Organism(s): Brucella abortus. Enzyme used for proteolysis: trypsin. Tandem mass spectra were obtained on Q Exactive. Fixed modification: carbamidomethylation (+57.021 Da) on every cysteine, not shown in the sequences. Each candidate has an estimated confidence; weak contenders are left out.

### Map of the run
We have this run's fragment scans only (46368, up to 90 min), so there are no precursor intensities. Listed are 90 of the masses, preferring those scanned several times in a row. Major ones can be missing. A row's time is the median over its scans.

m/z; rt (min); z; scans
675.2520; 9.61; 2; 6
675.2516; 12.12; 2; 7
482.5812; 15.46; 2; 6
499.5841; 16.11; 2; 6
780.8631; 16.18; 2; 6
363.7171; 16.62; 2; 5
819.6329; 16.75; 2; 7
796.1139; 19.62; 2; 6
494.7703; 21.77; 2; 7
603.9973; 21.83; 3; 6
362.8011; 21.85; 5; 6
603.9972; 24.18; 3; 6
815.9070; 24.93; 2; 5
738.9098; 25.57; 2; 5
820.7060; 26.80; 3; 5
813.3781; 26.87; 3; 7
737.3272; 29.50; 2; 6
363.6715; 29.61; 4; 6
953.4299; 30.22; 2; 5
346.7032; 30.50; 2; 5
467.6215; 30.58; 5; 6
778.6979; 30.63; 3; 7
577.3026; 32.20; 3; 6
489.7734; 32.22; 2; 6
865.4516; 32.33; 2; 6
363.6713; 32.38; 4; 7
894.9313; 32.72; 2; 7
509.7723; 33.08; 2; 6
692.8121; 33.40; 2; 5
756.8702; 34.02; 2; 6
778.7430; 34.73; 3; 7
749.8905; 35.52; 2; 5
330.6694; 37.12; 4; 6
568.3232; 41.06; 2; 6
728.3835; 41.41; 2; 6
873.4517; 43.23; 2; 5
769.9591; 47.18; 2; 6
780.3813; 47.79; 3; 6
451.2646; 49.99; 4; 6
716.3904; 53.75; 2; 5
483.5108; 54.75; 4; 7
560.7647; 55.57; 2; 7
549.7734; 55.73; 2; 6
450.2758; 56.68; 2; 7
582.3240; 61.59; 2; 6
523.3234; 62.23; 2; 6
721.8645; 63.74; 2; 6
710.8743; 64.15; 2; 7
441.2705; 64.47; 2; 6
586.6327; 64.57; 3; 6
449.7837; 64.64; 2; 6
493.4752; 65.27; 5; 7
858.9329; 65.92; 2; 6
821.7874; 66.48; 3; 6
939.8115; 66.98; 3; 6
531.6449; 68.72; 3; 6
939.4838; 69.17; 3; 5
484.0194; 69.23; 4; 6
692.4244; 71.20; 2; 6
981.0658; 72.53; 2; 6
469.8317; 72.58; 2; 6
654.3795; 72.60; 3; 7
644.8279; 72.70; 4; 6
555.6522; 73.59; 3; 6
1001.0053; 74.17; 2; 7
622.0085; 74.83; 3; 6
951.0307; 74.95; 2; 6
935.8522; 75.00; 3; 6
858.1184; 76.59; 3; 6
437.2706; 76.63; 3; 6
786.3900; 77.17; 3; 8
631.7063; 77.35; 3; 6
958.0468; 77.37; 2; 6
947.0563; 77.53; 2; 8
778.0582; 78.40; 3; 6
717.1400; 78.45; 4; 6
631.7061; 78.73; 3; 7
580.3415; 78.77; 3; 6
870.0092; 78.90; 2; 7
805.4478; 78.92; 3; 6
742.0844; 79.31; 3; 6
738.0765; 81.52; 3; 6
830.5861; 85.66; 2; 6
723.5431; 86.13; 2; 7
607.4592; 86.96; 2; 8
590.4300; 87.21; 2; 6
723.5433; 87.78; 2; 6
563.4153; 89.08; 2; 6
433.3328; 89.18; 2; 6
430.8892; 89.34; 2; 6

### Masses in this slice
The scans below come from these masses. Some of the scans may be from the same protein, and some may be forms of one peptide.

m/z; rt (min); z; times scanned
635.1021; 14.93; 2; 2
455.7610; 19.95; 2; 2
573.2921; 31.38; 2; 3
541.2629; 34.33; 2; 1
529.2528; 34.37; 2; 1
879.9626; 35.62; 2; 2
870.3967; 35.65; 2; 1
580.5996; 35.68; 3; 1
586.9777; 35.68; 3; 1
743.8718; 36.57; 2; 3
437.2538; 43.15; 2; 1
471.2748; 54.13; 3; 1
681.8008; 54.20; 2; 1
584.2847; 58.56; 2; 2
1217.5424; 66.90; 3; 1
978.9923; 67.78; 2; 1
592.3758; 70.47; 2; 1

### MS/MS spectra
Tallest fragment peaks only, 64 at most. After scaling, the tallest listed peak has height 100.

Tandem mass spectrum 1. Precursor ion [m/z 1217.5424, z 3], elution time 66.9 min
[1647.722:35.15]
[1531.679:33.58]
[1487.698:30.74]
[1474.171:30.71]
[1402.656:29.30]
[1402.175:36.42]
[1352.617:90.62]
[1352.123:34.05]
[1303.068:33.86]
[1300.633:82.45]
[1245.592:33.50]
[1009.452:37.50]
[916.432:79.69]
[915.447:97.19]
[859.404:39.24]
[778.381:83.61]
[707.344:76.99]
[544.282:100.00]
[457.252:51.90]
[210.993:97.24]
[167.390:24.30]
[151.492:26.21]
Fragment matches:
y(4): 457.252
y(5): 544.282
y(6): 707.344
y(7): 778.381
y(8): 915.447
y(13): 1300.633
y(16) 2+: 859.404
y(17) 2+: 916.432
y(18) 2+: 1009.452
y(25) 2+: 1352.123
y(25) 2+ isotope: 1352.617
Leading candidate: SEAGNMDGSVVDAEGTLWNACWGGSAIHAYSPQGR, probability 90%
Protein: Smp-30/Cgr1 family protein, hypothetical (BruAb1_2105, Q57AD2)

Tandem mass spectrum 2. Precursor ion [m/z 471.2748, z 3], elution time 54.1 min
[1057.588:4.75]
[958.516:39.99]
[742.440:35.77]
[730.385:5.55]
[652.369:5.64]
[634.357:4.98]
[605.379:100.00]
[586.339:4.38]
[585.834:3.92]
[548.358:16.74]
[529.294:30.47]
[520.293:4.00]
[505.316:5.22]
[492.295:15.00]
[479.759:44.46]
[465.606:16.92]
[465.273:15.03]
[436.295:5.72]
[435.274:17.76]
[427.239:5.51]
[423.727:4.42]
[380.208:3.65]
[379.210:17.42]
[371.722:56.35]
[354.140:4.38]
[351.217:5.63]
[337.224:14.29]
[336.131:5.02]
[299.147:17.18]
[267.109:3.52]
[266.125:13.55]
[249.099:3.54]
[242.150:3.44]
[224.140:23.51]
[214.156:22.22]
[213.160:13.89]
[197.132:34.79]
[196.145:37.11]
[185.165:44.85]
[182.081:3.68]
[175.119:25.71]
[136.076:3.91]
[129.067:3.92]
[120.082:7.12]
Fragment matches:
y(1): 175.119
y(3): 435.274
y(4): 548.358
y(5): 605.379
y(6): 742.440
y(6) 2+: 371.722
y(8): 958.516
y(8) 2+: 479.759
y(9): 1057.588
y(9) 2+: 529.294
y(10) 2+: 585.834
b(2): 242.150
y(7)-H2O 2+: 427.239
y(9)-H2O 2+: 520.293
b(2)-H2O: 224.140
b(3)-H2O: 337.224
b(4)-H2O: 436.295
b(6)-H2O: 652.369
b(8)-H2O 2+: 423.727
a(2): 214.156
p-H2O 3+: 465.273
p-NH3 3+: 465.606
int IV-CO: 185.165
int IV: 213.160
int EH-H2O: 249.099
int EH: 267.109
int SEH-H2O: 336.131
int SEH: 354.140
immonium F: 120.082
y(10) 2+ isotope: 586.339
Leading candidate: QLIVSEHGLFIR, probability 99%
Protein: Smp-30/Cgr1 family protein, hypothetical (BruAb1_2105, Q57AD2)

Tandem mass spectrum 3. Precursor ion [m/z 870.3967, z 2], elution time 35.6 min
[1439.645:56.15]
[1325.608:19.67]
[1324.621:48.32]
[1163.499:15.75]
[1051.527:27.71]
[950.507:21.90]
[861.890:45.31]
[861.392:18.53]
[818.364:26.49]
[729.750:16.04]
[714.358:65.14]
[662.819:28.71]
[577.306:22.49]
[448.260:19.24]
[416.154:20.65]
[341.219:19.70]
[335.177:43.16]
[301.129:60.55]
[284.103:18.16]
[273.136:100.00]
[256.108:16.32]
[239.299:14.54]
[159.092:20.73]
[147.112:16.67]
Fragment matches:
y(1): 147.112
y(3): 335.177
y(4): 448.260
y(5): 577.306
y(6): 714.358
y(9): 1051.527
y(12): 1324.621
y(12) 2+: 662.819
y(13): 1439.645
b(2): 301.129
b(3): 416.154
b(10): 1163.499
b(2)-NH3: 284.103
a(2): 273.136
p-H2O 2+: 861.392
p-NH3 2+: 861.890
immonium W: 159.092
Leading candidate: NWDSGETHVHELGMK, probability 99%
Protein: Smp-30/Cgr1 family protein, hypothetical (BruAb1_2105, Q57AD2)

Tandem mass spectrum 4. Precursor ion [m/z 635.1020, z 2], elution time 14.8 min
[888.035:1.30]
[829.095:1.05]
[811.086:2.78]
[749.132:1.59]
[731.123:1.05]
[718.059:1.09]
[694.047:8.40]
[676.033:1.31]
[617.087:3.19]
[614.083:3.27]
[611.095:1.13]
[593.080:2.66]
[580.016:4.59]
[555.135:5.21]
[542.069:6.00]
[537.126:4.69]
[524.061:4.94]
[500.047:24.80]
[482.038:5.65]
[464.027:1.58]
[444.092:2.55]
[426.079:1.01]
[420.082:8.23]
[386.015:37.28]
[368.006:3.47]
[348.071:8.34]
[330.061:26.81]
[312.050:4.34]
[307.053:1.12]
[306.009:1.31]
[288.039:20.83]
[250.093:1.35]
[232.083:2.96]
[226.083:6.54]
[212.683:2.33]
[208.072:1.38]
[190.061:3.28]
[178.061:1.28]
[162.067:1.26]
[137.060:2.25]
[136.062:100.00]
Fragment matches: nothing assigned
Leading candidate: no peptide assigned

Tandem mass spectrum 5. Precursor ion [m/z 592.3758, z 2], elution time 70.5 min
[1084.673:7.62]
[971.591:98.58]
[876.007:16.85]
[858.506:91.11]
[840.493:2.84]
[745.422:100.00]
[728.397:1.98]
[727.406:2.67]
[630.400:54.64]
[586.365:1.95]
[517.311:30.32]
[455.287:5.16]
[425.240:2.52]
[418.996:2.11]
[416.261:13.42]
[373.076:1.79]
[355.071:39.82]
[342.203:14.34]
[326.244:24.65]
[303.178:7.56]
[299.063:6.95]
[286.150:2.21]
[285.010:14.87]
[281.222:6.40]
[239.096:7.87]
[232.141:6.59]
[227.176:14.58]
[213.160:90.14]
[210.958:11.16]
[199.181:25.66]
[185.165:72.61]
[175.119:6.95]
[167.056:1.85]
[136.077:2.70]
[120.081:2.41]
Fragment matches:
y(1): 175.119
y(2): 232.141
y(3): 303.178
y(4): 416.261
y(5): 517.311
y(6): 630.400
y(7): 745.422
y(8): 858.506
y(9): 971.591
y(10): 1084.673
b(2): 213.160
b(3): 326.244
y(3)-NH3: 286.150
y(7)-H2O: 727.406
y(7)-NH3: 728.397
y(8)-H2O: 840.493
a(2): 185.165
int LL-CO: 199.181
int LL: 227.176
int LLD: 342.203
int LLLD: 455.287
Leading candidate: VLLLDLTLAGR, probability 99%
Protein: Smp-30/Cgr1 family protein, hypothetical (BruAb1_2105, Q57AD2)

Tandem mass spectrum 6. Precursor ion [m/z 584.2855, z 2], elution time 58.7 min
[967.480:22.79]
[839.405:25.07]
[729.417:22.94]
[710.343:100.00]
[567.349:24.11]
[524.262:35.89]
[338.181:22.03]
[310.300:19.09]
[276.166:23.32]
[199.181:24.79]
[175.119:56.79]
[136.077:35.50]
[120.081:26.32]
Fragment matches:
y(1): 175.119
y(2): 338.181
y(3): 524.262
y(4): 710.343
y(7): 967.480
immonium Y: 136.077
Leading candidate: EAGSIWWYR, probability 99%
Protein: Smp-30/Cgr1 family protein, hypothetical (BruAb1_2105, Q57AD2)

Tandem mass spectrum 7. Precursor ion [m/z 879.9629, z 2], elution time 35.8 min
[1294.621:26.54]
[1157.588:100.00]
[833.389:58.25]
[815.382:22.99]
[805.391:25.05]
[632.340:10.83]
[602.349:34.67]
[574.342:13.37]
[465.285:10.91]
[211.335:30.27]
Fragment matches:
y(5): 632.340
y(10): 1157.588
b(4): 465.285
b(5): 602.349
Leading candidate: LTLHHPLEADNEITR, probability 60%
Protein: Smp-30/Cgr1 family protein, hypothetical (BruAb1_2105, Q57AD2), if the peptide is right

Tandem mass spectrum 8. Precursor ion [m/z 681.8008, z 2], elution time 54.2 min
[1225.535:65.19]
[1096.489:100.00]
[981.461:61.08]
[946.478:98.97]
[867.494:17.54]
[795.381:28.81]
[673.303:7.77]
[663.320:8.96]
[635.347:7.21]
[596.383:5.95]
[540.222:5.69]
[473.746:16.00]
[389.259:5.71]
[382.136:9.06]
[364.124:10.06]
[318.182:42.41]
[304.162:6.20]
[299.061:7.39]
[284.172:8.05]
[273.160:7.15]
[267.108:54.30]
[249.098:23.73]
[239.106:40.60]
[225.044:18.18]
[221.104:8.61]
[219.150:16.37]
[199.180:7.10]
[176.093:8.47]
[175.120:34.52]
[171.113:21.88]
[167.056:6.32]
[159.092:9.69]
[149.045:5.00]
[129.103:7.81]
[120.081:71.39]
Fragment matches:
y(1): 175.120
y(2): 304.162
y(5): 635.347
y(5) 2+: 318.182
y(6): 795.381
y(7): 981.461
y(8): 1096.489
y(9): 1225.535
b(2): 267.108
b(3): 382.136
b(2)-H2O: 249.098
b(3)-H2O: 364.124
immonium F: 120.081
immonium W: 159.092
Leading candidate: HEDWCAFLER, probability 99%
Protein: MutT/nudix family protein (BruAb2_0617, Q578A6)

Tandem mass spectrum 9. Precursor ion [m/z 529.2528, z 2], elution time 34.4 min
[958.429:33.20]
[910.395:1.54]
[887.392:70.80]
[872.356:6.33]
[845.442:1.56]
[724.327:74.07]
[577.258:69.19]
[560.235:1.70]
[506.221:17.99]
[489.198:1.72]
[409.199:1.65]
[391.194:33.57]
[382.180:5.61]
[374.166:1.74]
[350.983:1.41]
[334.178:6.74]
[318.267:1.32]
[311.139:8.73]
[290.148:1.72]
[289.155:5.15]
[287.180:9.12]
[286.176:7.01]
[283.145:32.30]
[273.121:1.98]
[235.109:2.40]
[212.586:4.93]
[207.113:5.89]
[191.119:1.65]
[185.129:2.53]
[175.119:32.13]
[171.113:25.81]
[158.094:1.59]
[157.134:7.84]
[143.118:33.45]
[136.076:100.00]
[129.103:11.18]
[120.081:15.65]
Fragment matches:
y(1): 175.119
y(2): 290.148
y(3): 391.194
y(4): 506.221
y(5): 577.258
y(6): 724.327
y(7): 887.392
y(8): 958.429
b(2): 171.113
b(3): 334.178
y(1)-NH3: 158.094
y(2)-NH3: 273.121
y(3)-NH3: 374.166
y(4)-NH3: 489.198
y(5)-NH3: 560.235
a(2): 143.118
int AY-CO: 207.113
int AY: 235.109
int YF-CO: 283.145
int YF: 311.139
int AYF: 382.180
immonium F: 120.081
immonium Y: 136.076
Leading candidate: VAYFADTDR, probability 99%
Protein: Smp-30/Cgr1 family protein, hypothetical (BruAb1_2105, Q57AD2)

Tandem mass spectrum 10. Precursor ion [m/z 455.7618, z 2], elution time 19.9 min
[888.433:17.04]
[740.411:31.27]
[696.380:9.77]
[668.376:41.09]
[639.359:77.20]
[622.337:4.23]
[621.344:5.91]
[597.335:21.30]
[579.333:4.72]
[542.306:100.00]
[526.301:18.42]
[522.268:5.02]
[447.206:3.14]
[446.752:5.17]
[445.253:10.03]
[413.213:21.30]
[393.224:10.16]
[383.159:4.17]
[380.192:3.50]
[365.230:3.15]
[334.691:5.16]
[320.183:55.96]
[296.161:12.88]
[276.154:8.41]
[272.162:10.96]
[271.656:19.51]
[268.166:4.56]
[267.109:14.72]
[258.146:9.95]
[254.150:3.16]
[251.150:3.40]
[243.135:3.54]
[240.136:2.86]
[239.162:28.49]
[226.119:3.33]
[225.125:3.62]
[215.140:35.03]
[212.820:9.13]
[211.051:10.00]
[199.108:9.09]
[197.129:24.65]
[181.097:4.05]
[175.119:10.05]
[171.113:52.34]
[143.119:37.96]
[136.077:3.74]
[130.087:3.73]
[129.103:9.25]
Fragment matches:
y(1): 175.119
y(4): 445.253
y(5): 542.306
y(5) 2+: 271.656
y(6): 639.359
y(6) 2+: 320.183
y(7): 740.411
b(2): 171.113
b(3): 272.162
y(6)-NH3: 622.337
b(3)-H2O: 254.150
a(2): 143.119
p-H2O 2+: 446.752
int TP-H2O: 181.097
int TP: 199.108
int TPP: 296.161
Leading candidate: AVTPPGNVR, probability 99%
Protein: MutT/nudix family protein (BruAb2_0617, Q578A6)

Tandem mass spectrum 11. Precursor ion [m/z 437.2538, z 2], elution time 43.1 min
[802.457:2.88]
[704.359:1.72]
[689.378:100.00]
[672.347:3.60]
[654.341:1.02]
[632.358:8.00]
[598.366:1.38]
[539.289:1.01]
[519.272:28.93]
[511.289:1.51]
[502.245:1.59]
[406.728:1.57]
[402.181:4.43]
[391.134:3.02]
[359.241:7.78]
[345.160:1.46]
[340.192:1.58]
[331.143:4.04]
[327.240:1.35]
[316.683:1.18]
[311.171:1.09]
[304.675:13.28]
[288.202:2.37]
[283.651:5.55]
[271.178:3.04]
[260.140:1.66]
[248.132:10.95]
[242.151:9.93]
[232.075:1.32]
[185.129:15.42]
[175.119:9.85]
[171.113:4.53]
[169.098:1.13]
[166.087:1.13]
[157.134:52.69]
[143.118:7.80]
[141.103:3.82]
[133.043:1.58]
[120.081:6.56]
Fragment matches:
y(1): 175.119
y(2): 288.202
y(3): 359.241
y(4): 519.272
y(4) 2+: 260.140
y(5): 632.358
y(5) 2+: 316.683
y(6): 689.378
y(7): 802.457
b(2): 185.129
b(3): 242.151
y(2)-NH3: 271.178
y(4)-NH3: 502.245
y(6)-NH3: 672.347
a(2): 157.134
int LG-CO: 143.118
int LG: 171.113
int CA: 232.075
int GLC: 331.143
int LCA: 345.160
int GLCA: 402.181
immonium C(cam): 133.043
Leading candidate: ALGLCAIR, probability 99%
Protein: MutT/nudix family protein (BruAb2_0617, Q578A6)

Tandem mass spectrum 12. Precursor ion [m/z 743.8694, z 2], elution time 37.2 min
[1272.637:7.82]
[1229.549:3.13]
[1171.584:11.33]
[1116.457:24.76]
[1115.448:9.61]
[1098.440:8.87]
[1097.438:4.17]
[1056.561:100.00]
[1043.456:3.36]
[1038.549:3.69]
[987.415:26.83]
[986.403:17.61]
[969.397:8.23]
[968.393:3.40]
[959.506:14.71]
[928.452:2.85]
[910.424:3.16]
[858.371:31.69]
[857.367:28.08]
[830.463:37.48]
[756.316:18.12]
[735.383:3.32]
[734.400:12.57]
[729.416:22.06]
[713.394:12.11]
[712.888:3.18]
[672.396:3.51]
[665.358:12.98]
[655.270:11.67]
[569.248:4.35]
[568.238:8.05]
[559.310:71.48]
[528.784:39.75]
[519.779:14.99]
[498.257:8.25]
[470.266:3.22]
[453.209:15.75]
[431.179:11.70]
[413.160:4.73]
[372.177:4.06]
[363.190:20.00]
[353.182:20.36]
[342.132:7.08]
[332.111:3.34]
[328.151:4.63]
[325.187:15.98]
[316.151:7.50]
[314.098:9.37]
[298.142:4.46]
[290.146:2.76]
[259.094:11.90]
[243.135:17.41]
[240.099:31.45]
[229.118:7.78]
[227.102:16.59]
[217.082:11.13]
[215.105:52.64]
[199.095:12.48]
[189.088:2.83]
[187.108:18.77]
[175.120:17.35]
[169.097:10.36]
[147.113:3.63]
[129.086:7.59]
Fragment matches:
y(1): 147.113
y(3): 363.190
y(5): 559.310
y(6): 672.396
y(7): 729.416
y(8): 830.463
y(9): 959.506
y(10): 1056.561
y(10) 2+: 528.784
y(11): 1171.584
y(12): 1272.637
b(2): 215.105
b(3): 316.151
b(4): 431.179
y(10)-H2O: 1038.549
y(10)-H2O 2+: 519.779
b(3)-H2O: 298.142
b(9)-H2O: 910.424
a(2): 187.108
int DT-CO: 189.088
int DT: 217.082
int PE: 227.102
int DTD-H2O: 314.098
int PET: 328.151
int DTD: 332.111
int DPE: 342.132
int PETGL: 498.257
Leading candidate: VDTDPETGLPVSEK, probability 99%
Protein: Smp-30/Cgr1 family protein, hypothetical (BruAb1_2105, Q57AD2)

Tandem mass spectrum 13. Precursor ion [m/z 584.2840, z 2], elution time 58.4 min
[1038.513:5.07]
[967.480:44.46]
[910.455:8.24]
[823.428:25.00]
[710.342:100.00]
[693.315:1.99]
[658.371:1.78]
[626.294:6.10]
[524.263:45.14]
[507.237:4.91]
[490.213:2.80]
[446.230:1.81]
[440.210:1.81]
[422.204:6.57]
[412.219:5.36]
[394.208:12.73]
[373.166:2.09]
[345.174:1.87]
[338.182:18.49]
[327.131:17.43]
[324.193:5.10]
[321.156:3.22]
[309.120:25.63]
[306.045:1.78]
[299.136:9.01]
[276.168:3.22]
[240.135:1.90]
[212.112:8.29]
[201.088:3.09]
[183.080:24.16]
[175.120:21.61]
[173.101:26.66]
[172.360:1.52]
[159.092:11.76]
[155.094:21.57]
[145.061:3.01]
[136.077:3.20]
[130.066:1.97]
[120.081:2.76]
Same precursor as scan 6 and at about the same time. The peaks in common include that scan's y(1), y(2), y(3), y(4) and y(7).
Fragment matches:
y(1): 175.120
y(2): 338.182
y(3): 524.263
y(4): 710.342
y(5): 823.428
y(5) 2+: 412.219
y(6): 910.455
y(7): 967.480
y(8): 1038.513
b(2): 201.088
y(2)-NH3: 321.156
y(3)-NH3: 507.237
y(4)-NH3: 693.315
b(2)-H2O: 183.080
b(4)-H2O: 327.131
b(5)-H2O: 440.210
b(6)-H2O: 626.294
int GS: 145.061
int WW-CO: 345.174
int WW: 373.166
immonium Y: 136.077
immonium W: 159.092
Leading candidate: EAGSIWWYR, probability 99%
Protein: Smp-30/Cgr1 family protein, hypothetical (BruAb1_2105, Q57AD2)

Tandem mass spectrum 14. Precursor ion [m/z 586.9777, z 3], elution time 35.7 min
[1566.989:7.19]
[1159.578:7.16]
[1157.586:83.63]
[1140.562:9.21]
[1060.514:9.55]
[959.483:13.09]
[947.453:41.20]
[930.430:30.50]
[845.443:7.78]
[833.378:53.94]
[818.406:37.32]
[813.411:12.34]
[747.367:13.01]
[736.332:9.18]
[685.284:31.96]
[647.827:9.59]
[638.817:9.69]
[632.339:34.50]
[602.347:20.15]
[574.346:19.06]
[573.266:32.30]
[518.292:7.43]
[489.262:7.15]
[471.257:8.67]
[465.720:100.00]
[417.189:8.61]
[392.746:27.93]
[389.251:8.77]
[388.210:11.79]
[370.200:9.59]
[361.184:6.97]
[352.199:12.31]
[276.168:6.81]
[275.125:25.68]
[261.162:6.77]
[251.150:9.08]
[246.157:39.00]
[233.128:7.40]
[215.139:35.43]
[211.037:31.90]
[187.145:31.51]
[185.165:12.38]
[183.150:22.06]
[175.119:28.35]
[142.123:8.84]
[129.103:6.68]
Fragment matches:
y(1): 175.119
y(2): 276.168
y(3): 389.251
y(4): 518.292
y(5): 632.339
y(6): 747.367
y(7): 818.406
y(8): 947.453
y(9): 1060.514
y(10): 1157.586
y(11) 2+: 647.827
b(2): 215.139
b(5): 602.347
b(8) 2+: 471.257
y(8)-NH3: 930.430
y(8)-NH3 2+: 465.720
y(10)-NH3: 1140.562
y(11)-H2O 2+: 638.817
a(2): 187.145
a(5): 574.346
int LH: 251.150
int HH: 275.125
int TLH: 352.199
int LHH: 388.210
int TLHH: 489.262
Leading candidate: LTLHHPLEADNEITR, probability 99%
Protein: Smp-30/Cgr1 family protein, hypothetical (BruAb1_2105, Q57AD2)
Probable second peptide in the scan: ELPPYPDDAR/2 at m/z 586.78, with y(2) 246.157, y(3) 361.184, y(5) 573.266, y(6) 736.332, y(7) 833.378

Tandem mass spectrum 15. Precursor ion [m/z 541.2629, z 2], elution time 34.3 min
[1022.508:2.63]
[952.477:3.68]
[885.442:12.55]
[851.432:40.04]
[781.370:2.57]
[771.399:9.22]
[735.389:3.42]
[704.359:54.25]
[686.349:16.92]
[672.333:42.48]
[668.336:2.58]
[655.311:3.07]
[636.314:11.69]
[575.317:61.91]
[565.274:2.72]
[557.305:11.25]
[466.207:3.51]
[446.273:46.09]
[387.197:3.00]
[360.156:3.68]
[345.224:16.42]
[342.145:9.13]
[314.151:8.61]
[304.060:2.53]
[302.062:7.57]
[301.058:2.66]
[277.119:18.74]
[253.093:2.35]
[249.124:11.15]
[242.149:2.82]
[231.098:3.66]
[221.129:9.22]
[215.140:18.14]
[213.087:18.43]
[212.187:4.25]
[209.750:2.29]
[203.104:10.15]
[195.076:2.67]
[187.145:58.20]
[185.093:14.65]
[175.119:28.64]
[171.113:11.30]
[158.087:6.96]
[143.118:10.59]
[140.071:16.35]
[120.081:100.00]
Fragment matches:
y(1): 175.119
y(3): 345.224
y(4): 446.273
y(5): 575.317
y(6): 704.359
y(7): 851.432
y(8): 952.477
b(2): 231.098
y(5)-H2O: 557.305
y(6)-H2O: 686.349
b(2)-H2O: 213.087
b(3)-H2O: 360.156
a(2): 203.104
int GL-CO: 143.118
int GL: 171.113
int TF-CO: 221.129
int TF: 249.124
int FE: 277.119
immonium F: 120.081
Leading candidate: ETFEETGLR, probability 99%
Protein: MutT/nudix family protein (BruAb2_0617, Q578A6)
Probable second peptide in the scan: TLAVVDHNVPTSPDR/3 at m/z 540.95, with b(2) 215.140, y(3) 387.197, y(6) 672.333, y(7) 771.399, y(8) 885.442, y(9) 1022.508

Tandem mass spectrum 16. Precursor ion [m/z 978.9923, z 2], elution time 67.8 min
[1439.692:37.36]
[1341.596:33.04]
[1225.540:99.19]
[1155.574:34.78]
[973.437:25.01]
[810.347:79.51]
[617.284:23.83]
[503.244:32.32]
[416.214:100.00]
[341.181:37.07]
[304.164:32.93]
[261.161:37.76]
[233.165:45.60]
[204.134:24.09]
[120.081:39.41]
Fragment matches:
y(2): 204.134
y(4): 416.214
y(5): 503.244
y(7): 810.347
y(11): 1225.540
y(13): 1439.692
b(2): 261.161
a(2): 233.165
immonium F: 120.081
Leading candidate: LFSGITITNSICFSPDGK, probability 90%
Protein: Smp-30/Cgr1 family protein, hypothetical (BruAb1_2105, Q57AD2)

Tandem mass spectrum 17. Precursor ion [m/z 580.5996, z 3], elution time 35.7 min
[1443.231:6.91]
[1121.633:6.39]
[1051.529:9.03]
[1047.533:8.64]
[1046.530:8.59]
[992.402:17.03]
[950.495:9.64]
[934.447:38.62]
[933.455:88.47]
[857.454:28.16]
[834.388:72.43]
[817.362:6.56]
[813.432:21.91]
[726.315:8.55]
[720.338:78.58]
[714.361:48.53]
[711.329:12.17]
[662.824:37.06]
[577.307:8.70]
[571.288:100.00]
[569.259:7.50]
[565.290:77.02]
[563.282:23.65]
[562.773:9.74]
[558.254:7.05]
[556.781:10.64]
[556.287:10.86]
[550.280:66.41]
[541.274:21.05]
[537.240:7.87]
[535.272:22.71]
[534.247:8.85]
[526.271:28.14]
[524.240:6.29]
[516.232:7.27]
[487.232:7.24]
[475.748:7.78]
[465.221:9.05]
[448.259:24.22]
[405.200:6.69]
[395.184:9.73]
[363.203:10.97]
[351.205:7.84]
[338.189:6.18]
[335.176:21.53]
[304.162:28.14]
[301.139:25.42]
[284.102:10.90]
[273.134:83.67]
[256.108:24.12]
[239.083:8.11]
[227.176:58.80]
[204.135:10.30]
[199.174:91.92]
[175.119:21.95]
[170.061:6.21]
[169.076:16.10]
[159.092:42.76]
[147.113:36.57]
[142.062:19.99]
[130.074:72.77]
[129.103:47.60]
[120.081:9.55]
Same neutral mass as scan 3, in a different charge state and at about the same time. The peaks in common include that scan's y(1), y(3), y(4), y(5), y(6), y(9) and y(12) 2+.
Fragment matches:
y(1): 147.113
y(3): 335.176
y(4): 448.259
y(5): 577.307
y(6): 714.361
y(7): 813.432
y(8): 950.495
y(8) 2+: 475.748
y(9): 1051.529
y(9) 2+: 526.271
y(12) 2+: 662.824
y(13) 2+: 720.338
y(1)-H2O: 129.103
y(8)-NH3: 933.455
y(13)-H2O 2+: 711.329
b(2)-NH3: 284.102
a(2): 273.134
immonium W: 159.092
Leading candidate: NWDSGETHVHELGMK, probability 99%
Protein: Smp-30/Cgr1 family protein, hypothetical (BruAb1_2105, Q57AD2)

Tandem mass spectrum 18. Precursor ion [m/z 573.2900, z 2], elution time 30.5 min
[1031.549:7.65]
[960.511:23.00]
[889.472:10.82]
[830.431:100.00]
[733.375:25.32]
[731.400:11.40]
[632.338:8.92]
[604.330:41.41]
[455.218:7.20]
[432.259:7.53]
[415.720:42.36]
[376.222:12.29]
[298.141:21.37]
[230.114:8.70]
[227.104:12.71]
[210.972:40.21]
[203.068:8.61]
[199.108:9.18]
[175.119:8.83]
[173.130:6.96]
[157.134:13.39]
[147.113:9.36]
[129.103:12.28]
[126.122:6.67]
Fragment matches:
y(1): 147.113
y(3): 376.222
y(5): 604.330
y(6): 733.375
y(7): 830.431
y(7) 2+: 415.720
b(2): 203.068
y(1)-H2O: 129.103
b(3)-H2O: 298.141
int PE-CO: 199.108
int PE: 227.104
int TQ: 230.114
int PEVE: 455.218
Leading candidate: DSLPEVETQK, probability 99%
Protein: MutT/nudix family protein (BruAb2_0617, Q578A6)

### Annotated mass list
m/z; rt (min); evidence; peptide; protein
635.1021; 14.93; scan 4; no label; -
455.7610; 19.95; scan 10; AVTPPGNVR; MutT/nudix family protein (Q578A6)
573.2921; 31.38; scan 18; DSLPEVETQK; MutT/nudix family protein (Q578A6)
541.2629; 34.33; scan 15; ETFEETGLR; MutT/nudix family protein (Q578A6)
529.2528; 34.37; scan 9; VAYFADTDR; Smp-30/Cgr1 family protein, hypothetical (Q57AD2)
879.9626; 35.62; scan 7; LTLHHPLEADNEITR (uncertain); Smp-30/Cgr1 family protein, hypothetical (Q57AD2), if the peptide is right
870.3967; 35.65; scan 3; NWDSGETHVHELGMK; Smp-30/Cgr1 family protein, hypothetical (Q57AD2)
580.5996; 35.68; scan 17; NWDSGETHVHELGMK; Smp-30/Cgr1 family protein, hypothetical (Q57AD2)
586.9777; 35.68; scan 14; LTLHHPLEADNEITR; Smp-30/Cgr1 family protein, hypothetical (Q57AD2)
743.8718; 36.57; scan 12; VDTDPETGLPVSEK; Smp-30/Cgr1 family protein, hypothetical (Q57AD2)
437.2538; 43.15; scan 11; ALGLCAIR; MutT/nudix family protein (Q578A6)
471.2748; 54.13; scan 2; QLIVSEHGLFIR; Smp-30/Cgr1 family protein, hypothetical (Q57AD2)
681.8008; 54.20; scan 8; HEDWCAFLER; MutT/nudix family protein (Q578A6)
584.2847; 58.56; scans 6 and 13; EAGSIWWYR; Smp-30/Cgr1 family protein, hypothetical (Q57AD2)
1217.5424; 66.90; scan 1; SEAGNMDGSVVDAEGTLWNACWGGSAIHAYSPQGR; Smp-30/Cgr1 family protein, hypothetical (Q57AD2)
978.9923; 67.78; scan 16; LFSGITITNSICFSPDGK; Smp-30/Cgr1 family protein, hypothetical (Q57AD2)
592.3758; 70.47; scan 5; VLLLDLTLAGR; Smp-30/Cgr1 family protein, hypothetical (Q57AD2)

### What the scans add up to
- Scans 1, 2, 3, 5, 6, 9, 12, 13, 14, 16 and 17: 9 peptides of Smp-30/Cgr1 family protein, hypothetical (BruAb1_2105, Q57AD2). These scans cover residues 43-57, 69-80, 87-101, 125-133, 140-166, 172-185, 192-226 and 274-284 of its 291 residues. Scan 7 may belong here too.
- Scans 8, 10, 11, 15 and 18: 5 peptides of MutT/nudix family protein (BruAb2_0617, Q578A6). These scans cover residues 94-110, 124-133, 148-156 and 168-177 of its 243 residues.